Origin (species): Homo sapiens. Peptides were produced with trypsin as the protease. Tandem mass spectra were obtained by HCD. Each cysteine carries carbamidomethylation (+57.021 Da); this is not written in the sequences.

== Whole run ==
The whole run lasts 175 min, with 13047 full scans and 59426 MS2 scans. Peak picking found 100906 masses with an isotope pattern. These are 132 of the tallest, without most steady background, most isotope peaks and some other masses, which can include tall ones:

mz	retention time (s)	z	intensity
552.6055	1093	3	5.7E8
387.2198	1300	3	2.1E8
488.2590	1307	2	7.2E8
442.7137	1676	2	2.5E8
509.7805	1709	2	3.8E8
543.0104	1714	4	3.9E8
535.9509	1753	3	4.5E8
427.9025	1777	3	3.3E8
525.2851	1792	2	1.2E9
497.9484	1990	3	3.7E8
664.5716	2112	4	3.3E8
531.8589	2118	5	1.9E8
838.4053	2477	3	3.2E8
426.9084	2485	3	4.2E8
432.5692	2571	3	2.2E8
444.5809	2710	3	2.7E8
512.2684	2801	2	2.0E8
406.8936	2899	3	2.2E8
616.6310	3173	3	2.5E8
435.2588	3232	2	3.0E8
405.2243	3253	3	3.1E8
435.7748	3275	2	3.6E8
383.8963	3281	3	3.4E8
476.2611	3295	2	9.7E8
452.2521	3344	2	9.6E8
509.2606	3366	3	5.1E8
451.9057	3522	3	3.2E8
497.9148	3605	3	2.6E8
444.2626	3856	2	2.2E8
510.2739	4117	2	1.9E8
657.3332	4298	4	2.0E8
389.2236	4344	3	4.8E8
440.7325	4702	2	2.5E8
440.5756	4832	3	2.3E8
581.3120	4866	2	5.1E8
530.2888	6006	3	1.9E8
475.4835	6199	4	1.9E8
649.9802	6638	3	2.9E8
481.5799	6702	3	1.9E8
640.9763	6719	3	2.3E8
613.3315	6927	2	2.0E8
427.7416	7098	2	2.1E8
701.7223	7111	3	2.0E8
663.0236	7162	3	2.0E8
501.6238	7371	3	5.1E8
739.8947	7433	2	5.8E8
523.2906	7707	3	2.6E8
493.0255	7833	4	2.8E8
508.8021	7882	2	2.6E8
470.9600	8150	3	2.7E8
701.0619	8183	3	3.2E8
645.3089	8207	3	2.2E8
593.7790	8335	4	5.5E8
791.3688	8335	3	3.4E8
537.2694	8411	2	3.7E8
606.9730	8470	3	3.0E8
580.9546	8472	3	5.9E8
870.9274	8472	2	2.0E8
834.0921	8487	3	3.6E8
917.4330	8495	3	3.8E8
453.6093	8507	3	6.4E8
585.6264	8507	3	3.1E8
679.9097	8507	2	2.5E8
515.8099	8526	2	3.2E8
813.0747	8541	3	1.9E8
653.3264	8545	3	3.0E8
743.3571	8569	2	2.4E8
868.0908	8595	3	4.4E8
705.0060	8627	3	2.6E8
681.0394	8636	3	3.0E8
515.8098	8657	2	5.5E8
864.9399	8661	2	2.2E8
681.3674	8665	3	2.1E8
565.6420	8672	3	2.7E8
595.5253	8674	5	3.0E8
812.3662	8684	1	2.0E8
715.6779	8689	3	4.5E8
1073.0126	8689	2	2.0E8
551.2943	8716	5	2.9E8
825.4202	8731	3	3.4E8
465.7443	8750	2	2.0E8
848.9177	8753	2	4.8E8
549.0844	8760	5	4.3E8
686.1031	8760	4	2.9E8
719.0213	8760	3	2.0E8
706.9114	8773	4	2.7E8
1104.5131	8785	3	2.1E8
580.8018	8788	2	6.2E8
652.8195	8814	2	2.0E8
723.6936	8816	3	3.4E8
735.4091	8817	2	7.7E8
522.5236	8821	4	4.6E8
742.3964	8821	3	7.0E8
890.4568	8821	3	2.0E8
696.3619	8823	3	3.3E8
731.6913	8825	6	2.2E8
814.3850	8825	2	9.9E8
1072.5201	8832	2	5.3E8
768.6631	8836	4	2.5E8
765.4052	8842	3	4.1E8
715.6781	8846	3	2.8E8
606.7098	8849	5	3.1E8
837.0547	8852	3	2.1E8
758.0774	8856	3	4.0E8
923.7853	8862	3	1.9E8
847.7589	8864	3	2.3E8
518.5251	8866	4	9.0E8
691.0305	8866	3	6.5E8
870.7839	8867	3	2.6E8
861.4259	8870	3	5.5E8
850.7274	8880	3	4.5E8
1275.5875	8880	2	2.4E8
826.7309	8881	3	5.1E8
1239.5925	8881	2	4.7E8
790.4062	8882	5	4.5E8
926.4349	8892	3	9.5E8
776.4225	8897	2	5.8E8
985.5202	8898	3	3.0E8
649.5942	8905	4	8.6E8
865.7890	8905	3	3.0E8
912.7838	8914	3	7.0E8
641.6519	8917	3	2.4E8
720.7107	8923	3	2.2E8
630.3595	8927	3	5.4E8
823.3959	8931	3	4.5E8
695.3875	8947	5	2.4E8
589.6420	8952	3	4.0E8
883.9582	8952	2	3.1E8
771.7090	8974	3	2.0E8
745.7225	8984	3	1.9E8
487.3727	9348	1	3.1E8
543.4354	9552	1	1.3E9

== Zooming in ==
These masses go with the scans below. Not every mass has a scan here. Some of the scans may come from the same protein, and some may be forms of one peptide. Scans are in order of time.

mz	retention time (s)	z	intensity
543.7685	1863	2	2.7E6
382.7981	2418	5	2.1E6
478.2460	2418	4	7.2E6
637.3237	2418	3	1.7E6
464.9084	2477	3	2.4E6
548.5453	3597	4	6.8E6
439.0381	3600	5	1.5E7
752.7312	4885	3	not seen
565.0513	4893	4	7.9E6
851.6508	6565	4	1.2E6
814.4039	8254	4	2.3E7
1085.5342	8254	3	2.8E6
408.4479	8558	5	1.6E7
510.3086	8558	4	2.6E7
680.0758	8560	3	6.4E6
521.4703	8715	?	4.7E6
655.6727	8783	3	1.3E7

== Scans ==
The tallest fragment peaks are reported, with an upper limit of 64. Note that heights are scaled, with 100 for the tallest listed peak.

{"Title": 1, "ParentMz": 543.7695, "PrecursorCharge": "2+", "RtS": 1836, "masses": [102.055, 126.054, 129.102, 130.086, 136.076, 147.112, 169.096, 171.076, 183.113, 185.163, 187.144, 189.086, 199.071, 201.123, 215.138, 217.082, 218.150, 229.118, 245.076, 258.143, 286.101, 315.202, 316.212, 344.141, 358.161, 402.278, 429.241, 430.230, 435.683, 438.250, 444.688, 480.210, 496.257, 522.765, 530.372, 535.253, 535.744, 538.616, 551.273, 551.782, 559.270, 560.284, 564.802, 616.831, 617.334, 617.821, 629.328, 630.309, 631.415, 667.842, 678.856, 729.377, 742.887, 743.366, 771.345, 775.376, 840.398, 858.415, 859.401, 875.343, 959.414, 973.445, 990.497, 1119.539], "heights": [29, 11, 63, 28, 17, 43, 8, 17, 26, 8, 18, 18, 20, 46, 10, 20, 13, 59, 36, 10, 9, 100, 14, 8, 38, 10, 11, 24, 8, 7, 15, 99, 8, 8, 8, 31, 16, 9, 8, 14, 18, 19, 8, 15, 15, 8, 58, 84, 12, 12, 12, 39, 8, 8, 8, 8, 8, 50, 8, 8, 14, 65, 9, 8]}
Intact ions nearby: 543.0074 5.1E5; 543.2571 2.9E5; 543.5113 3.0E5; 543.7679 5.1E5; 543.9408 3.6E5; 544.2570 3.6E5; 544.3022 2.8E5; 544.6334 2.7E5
Identified fragments: y1 147.112; y2 218.150; y3 315.202; y4 430.230; y5 559.270; y6 630.309; y7 729.377; y8 858.415; y9 973.445; b2 229.118; b3 358.161; y1-H2O 129.102; y1-NH3 130.086; a2 201.123; precursor-NH3++ 535.253; int. PA 169.096; int. DE-CO 217.082; int. DE 245.076; immonium E 102.055
Suggested sequence: IDEVAEDPAK, 99%

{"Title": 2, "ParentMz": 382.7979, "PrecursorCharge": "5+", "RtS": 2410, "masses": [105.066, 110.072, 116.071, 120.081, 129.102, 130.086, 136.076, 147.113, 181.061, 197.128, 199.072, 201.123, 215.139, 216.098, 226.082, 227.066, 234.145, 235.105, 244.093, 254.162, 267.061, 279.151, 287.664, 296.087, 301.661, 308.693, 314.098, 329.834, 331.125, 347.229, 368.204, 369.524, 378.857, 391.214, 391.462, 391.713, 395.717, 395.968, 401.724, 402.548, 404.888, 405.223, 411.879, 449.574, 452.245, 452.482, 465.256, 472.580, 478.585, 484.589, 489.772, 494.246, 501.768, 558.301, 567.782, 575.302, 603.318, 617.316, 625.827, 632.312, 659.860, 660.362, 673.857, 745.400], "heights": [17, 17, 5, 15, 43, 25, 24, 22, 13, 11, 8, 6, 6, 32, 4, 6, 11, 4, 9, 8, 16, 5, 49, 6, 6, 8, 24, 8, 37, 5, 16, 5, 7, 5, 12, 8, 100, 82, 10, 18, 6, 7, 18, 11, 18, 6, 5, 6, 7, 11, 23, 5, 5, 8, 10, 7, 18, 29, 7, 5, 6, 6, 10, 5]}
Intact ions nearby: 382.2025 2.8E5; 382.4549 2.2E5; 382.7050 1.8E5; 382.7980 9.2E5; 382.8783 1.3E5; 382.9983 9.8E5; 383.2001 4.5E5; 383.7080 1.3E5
Identified fragments: y1 147.113; y2 234.145; y3 347.229; y8++ 489.772; y9++ 558.301; y10+++ 404.888; b2 216.098; b3 331.125; y1-H2O 129.102; y1-NH3 130.086; y4-NH3++ 215.139; b2-NH3 199.072; b3-NH3 314.098; int. PRN 368.204; int. PRNP 465.256; immonium H 110.072; immonium F 120.081; y10+++ isotope 405.223
Suggested sequence: SQDPRNPHNDRFVLSK, 99%

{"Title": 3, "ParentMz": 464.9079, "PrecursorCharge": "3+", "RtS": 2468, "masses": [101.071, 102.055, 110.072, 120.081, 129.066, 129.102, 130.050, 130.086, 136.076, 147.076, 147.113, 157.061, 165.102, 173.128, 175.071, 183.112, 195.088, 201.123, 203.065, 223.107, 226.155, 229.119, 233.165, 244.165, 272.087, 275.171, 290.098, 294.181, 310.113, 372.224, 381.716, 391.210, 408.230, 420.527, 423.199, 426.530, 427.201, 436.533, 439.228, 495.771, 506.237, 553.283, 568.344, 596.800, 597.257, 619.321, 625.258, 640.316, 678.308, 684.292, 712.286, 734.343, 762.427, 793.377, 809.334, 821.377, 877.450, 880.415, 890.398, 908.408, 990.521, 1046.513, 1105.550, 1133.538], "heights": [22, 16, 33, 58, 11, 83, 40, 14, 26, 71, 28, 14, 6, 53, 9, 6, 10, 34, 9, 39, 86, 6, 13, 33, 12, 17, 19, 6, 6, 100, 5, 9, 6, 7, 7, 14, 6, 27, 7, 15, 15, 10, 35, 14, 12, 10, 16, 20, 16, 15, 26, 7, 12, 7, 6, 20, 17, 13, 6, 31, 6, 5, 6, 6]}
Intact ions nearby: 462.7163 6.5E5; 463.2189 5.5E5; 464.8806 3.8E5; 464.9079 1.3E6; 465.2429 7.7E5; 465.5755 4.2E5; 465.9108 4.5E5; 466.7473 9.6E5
Identified fragments: y1 147.076; y2 275.171; y3 372.224; y5 568.344; y7 762.427; y7++ 381.716; y8 877.450; y8++ 439.228; y9++ 495.771; y10 1105.550; y10++ 553.283; y11++ 596.800; y12++ 640.316; b2 201.123; y1-H2O 129.066; y1-NH3 130.050; b2-H2O 183.112; a2 173.128; int. SSD-H2O 272.087; int. SSD 290.098; int. PVP 294.181; int. DGH 310.113; int. GHPV 391.210; int. LDGH 423.199; immonium Q 101.071; immonium H 110.072
Suggested sequence: ISSDLDGHPVPKQ, 99%

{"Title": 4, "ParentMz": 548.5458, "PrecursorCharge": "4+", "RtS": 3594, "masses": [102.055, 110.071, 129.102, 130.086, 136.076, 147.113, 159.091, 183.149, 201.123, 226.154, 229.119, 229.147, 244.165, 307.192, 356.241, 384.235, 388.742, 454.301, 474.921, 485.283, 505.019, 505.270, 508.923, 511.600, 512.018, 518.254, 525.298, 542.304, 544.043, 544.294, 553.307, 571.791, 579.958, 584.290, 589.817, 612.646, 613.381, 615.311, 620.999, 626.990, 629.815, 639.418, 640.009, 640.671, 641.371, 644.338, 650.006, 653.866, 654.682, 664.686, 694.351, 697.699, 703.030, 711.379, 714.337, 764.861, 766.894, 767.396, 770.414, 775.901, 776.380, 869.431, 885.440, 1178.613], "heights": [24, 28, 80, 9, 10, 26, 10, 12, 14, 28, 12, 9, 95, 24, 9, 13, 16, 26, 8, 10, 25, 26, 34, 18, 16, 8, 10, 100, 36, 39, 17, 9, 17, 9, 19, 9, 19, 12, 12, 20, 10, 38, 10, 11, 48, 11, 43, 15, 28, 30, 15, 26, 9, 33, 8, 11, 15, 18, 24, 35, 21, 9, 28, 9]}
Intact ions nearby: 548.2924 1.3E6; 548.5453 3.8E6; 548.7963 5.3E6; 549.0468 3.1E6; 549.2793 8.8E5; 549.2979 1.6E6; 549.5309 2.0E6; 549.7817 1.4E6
Identified fragments: y1 147.113; y2 244.165; y4 454.301; y6 639.418; y7++ 388.742; y9++ 525.298; y10++ 589.817; y11++ 653.866; y12++ 711.379; y13++ 775.901; b4 384.235; b5 485.283; b6 542.304; b7 641.371; b8 770.414; b9 885.440; b11++ 571.791; b12++ 615.311; b14+++ 518.254; b16++ 869.431; b16+++ 579.958; b18+++ 650.006; y1-H2O 129.102; y1-NH3 130.086; y2-H2O 226.154; y13-H2O++ 766.894; a4 356.241; a7 613.381; precursor-H2O++++ 544.043; precursor-NH3++++ 544.294; int. VE-CO 201.123; int. VE 229.119; immonium E 102.055; immonium H 110.071; immonium W 159.091; y13-H2O++ isotope 767.396
Suggested sequence: GRGITGVEDKESWHGKPLPK, 99%

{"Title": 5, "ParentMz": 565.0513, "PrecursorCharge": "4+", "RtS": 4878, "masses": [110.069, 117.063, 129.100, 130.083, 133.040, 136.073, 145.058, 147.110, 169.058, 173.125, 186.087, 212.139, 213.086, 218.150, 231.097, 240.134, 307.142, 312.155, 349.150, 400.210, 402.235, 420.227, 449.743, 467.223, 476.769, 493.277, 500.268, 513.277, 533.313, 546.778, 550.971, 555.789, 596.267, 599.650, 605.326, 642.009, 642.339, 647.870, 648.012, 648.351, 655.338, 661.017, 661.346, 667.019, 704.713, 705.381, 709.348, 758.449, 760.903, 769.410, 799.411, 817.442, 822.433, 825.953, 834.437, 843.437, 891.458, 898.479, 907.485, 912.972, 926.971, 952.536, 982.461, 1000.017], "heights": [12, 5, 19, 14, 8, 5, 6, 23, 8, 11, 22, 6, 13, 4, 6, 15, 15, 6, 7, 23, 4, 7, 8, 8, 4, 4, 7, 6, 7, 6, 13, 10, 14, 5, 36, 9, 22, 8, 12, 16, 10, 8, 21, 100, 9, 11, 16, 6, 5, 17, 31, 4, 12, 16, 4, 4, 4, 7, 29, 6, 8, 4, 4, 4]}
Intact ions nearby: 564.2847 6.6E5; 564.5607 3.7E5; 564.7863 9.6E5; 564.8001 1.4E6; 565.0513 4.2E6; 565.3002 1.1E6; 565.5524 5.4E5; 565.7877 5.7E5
Identified fragments: y2 218.150; y4 402.235; y7 758.449; y9 952.536; y9++ 476.769; y12++ 647.870; y13++ 705.381; y14++ 769.410; y14+++ 513.277; y15++ 825.953; y15+++ 550.971; y16++ 907.485; y16+++ 605.326; y17+++ 648.012; y18++ 1000.017; y18+++ 667.019; y19+++ 704.713; y14-NH3++ 760.903; y15-NH3++ 817.442; y16-H2O++ 898.479; b3-H2O 240.134; int. GQ 186.087; int. GQY 349.150; immonium H 110.069; immonium Y 136.073; y17+++ isotope 648.351
Suggested sequence: GSIGQYIQDRSVGHSRIPSAK as its M+1 isotope, 99%

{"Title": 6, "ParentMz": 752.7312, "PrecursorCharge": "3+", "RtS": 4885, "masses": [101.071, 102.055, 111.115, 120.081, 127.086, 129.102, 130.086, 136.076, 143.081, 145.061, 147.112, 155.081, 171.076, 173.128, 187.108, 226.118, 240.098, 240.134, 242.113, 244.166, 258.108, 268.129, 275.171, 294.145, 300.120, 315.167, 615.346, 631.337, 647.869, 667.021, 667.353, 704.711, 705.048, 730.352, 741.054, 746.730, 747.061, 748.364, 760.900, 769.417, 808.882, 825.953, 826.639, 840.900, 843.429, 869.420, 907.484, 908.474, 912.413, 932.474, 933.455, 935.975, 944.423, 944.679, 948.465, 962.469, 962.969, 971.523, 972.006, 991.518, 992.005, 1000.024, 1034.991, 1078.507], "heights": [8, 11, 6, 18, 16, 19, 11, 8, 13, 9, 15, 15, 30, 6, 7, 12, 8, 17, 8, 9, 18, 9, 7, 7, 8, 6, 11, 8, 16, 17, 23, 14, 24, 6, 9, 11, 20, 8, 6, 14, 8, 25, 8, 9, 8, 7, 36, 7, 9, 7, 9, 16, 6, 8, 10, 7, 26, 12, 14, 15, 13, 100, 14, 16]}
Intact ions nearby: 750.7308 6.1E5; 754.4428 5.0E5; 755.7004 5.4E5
Identified fragments: y1 147.112; y12++ 647.869; y14++ 769.417; y15++ 825.953; y16++ 907.484; y17++ 971.523; y18++ 1000.024; y18+++ 667.021; y19+++ 704.711; b2 145.061; b4 315.167; b9 962.469; y1-H2O 129.102; y1-NH3 130.086; y14-NH3++ 760.900; y18-NH3++ 991.518; b3-H2O 240.134; precursor-H2O+++ 746.730; precursor-NH3+++ 747.061; immonium Q 101.071; immonium Y 136.076; y18+++ isotope 667.353; y19+++ isotope 705.048
Suggested sequence: GSIGQYIQDRSVGHSRIPSAK, 90%

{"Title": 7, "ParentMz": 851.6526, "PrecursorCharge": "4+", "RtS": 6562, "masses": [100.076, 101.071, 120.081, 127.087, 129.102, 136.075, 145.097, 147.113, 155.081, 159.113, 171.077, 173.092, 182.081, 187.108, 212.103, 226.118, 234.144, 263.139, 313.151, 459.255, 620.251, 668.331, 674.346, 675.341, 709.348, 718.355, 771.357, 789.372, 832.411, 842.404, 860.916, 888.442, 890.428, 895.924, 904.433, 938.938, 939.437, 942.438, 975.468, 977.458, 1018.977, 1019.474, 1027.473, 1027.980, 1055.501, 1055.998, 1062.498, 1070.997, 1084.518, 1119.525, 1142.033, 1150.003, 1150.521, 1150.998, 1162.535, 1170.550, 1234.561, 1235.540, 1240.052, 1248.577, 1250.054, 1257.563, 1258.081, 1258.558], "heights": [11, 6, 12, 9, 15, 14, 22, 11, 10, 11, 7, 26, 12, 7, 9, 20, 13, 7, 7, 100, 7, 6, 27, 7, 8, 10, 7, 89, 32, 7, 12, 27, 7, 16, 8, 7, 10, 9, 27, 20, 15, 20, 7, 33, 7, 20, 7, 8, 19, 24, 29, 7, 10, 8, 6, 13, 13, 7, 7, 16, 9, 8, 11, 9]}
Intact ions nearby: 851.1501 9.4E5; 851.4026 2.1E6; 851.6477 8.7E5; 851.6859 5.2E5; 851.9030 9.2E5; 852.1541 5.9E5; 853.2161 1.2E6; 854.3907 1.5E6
Identified fragments: y1 147.113; y2 234.144; y4 459.255; y6 674.346; y7 789.372; y8 888.442; y9 975.468; y10 1062.498; y11 1119.525; y12 1234.561; b2 173.092; b7 620.251; b17++ 895.924; b18++ 977.458; b19++ 1027.980; b20++ 1084.518; b21++ 1142.033; b22++ 1170.550; b24++ 1257.563; y1-H2O 129.102; y7-H2O 771.357; b2-H2O 155.081; b3-H2O 212.103; b19-H2O++ 1018.977; b19-NH3++ 1019.474; b24-H2O++ 1248.577; a2 145.097; int. SV-CO 159.113; int. SV 187.108; int. QP 226.118; int. SQP 313.151; immonium Q 101.071; immonium F 120.081; immonium Y 136.075
Suggested sequence: ATGSTSDPGNRNRSELFYTLN[+0.9840]GSSVDSQPQSK as its M+2 isotope, 90%

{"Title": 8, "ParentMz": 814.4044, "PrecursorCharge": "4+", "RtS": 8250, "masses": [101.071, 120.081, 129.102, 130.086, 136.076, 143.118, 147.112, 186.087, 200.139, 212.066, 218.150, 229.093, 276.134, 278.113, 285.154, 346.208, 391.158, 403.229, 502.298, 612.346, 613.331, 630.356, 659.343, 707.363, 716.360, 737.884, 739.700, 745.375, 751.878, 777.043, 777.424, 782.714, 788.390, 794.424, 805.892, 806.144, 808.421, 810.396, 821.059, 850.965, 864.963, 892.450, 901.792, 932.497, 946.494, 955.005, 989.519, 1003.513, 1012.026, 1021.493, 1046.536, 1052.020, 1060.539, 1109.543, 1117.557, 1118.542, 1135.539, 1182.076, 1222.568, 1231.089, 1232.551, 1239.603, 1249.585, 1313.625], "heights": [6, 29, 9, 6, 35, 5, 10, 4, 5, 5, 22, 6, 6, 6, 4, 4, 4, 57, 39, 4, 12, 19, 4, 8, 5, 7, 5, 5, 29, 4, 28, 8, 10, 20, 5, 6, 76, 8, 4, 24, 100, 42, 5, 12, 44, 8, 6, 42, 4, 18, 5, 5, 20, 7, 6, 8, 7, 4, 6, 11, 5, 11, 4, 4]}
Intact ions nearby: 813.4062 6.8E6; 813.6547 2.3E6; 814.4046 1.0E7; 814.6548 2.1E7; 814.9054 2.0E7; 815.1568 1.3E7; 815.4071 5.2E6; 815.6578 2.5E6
Identified fragments: y1 147.112; y2 218.150; y3 346.208; y4 403.229; y5 502.298; y6 630.356; y7 777.424; y8 892.450; y9 1021.493; y10 1135.539; y11 1249.585; b11++ 659.343; b12++ 716.360; b13++ 751.878; b14++ 808.421; b15++ 864.963; b16++ 946.494; b17++ 1003.513; b18++ 1060.539; b18+++ 707.363; b19++ 1117.557; b19+++ 745.375; b20++ 1182.076; b20+++ 788.390; b21++ 1239.603; y1-H2O 129.102; y1-NH3 130.086; y2-H2O 200.139; y6-NH3 613.331; y11-NH3 1232.551; b18-NH3++ 1052.020; b21-NH3++ 1231.089; a2 143.118; int. NA 186.087; int. NN 229.093; int. FQ 276.134; int. YN 278.113; int. QVG 285.154; int. DFQ 391.158; immonium Q 101.071; immonium F 120.081; immonium Y 136.076
Suggested sequence: GICFIRTSRPENAIIYNNNEDFQVGQAK, 99%

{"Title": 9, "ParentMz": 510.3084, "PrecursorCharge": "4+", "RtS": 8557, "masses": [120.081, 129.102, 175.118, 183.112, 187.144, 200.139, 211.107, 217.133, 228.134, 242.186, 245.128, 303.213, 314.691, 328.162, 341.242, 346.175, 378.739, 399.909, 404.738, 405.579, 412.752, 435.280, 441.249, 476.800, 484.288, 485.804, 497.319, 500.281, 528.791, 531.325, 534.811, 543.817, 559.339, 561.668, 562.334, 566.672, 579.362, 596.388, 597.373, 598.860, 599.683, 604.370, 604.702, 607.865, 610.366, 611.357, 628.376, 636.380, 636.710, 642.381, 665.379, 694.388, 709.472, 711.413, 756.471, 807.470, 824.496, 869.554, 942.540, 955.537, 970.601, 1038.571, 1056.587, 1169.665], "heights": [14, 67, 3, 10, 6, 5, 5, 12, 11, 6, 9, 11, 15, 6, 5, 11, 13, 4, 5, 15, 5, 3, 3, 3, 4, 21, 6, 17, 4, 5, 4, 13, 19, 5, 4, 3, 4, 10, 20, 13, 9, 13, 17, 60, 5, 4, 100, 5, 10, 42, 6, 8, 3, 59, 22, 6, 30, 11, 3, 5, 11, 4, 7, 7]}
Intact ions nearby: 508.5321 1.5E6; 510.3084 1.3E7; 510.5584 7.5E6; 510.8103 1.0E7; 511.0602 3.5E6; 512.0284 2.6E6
Identified fragments: y2 303.213; y4 531.325; y5 628.376; y5++ 314.691; y6 756.471; y6++ 378.739; y7 869.554; y7++ 435.280; y8 970.601; y8++ 485.804; y9++ 559.339; y10++ 607.865; y10+++ 405.579; y11++ 665.379; y14+++ 566.672; y15+++ 604.370; y16+++ 642.381; b2 228.134; b4 497.319; b5 596.388; b6 709.472; b7 824.496; b7++ 412.752; b9++ 534.811; b10 1169.665; y1-H2O 129.102; y5-H2O 610.366; y8-H2O++ 476.800; y10-H2O++ 598.860; b2-NH3 211.107; b5-NH3 579.362; b7-NH3 807.470; a2 200.139; int. PF-CO 217.133; int. IK 242.186; int. PF 245.128; int. PFT-H2O 328.162; int. PFT 346.175; int. RVLD 484.288; immonium F 120.081; y15+++ isotope 604.702
Suggested sequence: INIRVLDPFTIKPLDRK, 99%

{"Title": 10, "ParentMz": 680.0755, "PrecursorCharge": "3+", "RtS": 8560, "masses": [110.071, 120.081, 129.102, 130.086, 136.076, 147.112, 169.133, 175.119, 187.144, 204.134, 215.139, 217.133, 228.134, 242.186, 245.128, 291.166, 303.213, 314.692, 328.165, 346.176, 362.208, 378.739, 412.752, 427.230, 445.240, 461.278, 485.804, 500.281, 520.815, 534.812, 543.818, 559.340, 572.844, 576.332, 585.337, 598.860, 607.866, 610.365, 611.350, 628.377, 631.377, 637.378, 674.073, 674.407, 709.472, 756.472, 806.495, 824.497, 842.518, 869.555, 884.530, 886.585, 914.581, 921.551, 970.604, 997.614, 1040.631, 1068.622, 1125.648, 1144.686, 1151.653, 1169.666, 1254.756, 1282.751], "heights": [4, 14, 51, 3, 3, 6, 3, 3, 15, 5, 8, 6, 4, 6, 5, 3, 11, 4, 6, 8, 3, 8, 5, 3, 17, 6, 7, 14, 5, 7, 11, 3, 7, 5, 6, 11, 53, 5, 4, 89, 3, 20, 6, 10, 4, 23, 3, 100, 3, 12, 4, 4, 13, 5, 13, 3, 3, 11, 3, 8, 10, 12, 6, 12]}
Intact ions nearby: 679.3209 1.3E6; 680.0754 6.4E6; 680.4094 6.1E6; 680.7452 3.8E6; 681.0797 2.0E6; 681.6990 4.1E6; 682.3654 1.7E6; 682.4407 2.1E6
The same neutral mass as scan 9, at another charge and at about the same time. Recurring here: scan 9's y5++, y6, y6++, y7, y8, y8++, y9++ and y10++.
Identified fragments: y1 147.112; y2 303.213; y5 628.377; y5++ 314.692; y6 756.472; y6++ 378.739; y7 869.555; y8 970.604; y8++ 485.804; y9++ 559.340; y10++ 607.866; b2 228.134; b6 709.472; b7 824.497; b7++ 412.752; b8 921.551; b8++ 461.278; b9 1068.622; b9++ 534.812; b10 1169.666; b10++ 585.337; b11 1282.751; y1-H2O 129.102; y1-NH3 130.086; y5-H2O 610.365; y5-NH3 611.350; y10-H2O++ 598.860; b7-H2O 806.495; b10-H2O 1151.653; b10-H2O++ 576.332; a11 1254.756; precursor-H2O+++ 674.073; precursor-NH3+++ 674.407; int. PF-CO 217.133; int. IK 242.186; int. PF 245.128; int. PFT-H2O 328.165; int. PFT 346.176; immonium F 120.081
Suggested sequence: INIRVLDPFTIKPLDRK, 99%
Likely interfering peptide: TLFILRGLPGSGK (2+, m/z 679.91): y2 204.134; b2 215.139; y3 291.166; b3 362.208; y5 445.240; y9 884.530; b8 914.581; y10 997.614; y11 1144.686

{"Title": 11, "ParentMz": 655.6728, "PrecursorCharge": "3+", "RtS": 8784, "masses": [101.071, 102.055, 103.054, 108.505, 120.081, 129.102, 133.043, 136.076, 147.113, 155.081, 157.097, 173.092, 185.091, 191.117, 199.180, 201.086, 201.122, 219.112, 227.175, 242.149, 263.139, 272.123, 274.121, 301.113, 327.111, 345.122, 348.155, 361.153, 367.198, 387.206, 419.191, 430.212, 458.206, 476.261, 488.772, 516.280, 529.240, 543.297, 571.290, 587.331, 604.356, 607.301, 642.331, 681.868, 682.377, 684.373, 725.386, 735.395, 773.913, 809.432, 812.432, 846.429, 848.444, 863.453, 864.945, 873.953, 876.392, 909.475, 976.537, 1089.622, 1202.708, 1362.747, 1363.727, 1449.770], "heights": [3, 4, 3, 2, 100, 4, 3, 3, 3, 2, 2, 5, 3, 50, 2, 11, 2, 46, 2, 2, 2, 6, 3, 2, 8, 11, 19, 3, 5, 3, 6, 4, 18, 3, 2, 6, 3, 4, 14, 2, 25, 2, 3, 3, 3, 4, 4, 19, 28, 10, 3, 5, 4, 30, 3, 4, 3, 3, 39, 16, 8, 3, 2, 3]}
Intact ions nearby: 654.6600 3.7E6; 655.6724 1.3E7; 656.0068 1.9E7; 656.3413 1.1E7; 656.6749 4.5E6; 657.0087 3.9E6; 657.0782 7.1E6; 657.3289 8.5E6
Identified fragments: y1 147.113; y5 604.356; y6 735.395; y7 863.453; y8 976.537; y8++ 488.772; y9 1089.622; y10 1202.708; y11 1362.747; y11++ 681.868; y12 1449.770; y12++ 725.386; y13++ 773.913; y14++ 809.432; y15++ 873.953; y16++ 909.475; b2 219.112; b3 348.155; b4 419.191; b8 876.392; y1-H2O 129.102; y5-NH3 587.331; y7-NH3 846.429; y15-H2O++ 864.945; a2 191.117; int. PS-CO 157.097; int. AE-CO 173.092; int. PS 185.091; int. LI-CO 199.180; int. AE 201.086; int. LI 227.175; int. IQ 242.149; int. AEA 272.123; int. CL 274.121; int. PSC-H2O 327.111; int. PSC 345.122; int. SCL 361.153; int. CLI 387.206; int. PSCL 458.206; int. PSCLI 571.290; int. PSCLII 684.373; immonium Q 101.071; immonium E 102.055; immonium F 120.081; immonium C(cam) 133.043
Suggested sequence: FAEAPSCLIIQMPRFGK, 99%

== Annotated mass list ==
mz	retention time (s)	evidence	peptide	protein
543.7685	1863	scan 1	IDEVAEDPAK	CYLD
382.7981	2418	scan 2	SQDPRNPHNDRFVLSK	TKT
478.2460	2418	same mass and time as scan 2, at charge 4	SQDPRNPHNDRFVLSK	TKT
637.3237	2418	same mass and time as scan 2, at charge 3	SQDPRNPHNDRFVLSK	TKT
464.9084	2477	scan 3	ISSDLDGHPVPKQ	TKT
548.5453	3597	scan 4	GRGITGVEDKESWHGKPLPK	TKT
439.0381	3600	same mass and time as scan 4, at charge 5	GRGITGVEDKESWHGKPLPK	TKT
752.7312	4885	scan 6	GSIGQYIQDRSVGHSRIPSAK	CYLD
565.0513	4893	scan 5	GSIGQYIQDRSVGHSRIPSAK as its M+1 isotope	CYLD
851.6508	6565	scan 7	ATGSTSDPGNRNRSELFYTLN[+0.9840]GSSVDSQPQSK as its M+2 isotope	CYLD
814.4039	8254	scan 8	GICFIRTSRPENAIIYNNNEDFQVGQAK	TKT
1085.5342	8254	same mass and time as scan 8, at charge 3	GICFIRTSRPENAIIYNNNEDFQVGQAK	TKT
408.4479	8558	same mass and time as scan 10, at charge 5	INIRVLDPFTIKPLDRK	TKT
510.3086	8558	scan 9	INIRVLDPFTIKPLDRK	TKT
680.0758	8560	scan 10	INIRVLDPFTIKPLDRK	TKT
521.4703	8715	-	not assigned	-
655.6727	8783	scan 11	FAEAPSCLIIQMPRFGK	CYLD

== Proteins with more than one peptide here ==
- Scans 1, 5, 6, 7 and 11: 4 peptides of Ubiquitin carboxyl-terminal hydrolase CYLD (CYLD, Q9NQC7). These scans cover residues 44-64, 339-370, 377-386 and 745-761 of its 956 residues.
- Scans 2, 3, 4, 8, 9 and 10: 5 peptides of Transketolase (TKT, P29401). These scans cover residues 60-75, 103-115, 245-264, 466-493 and 527-543 of its 623 residues.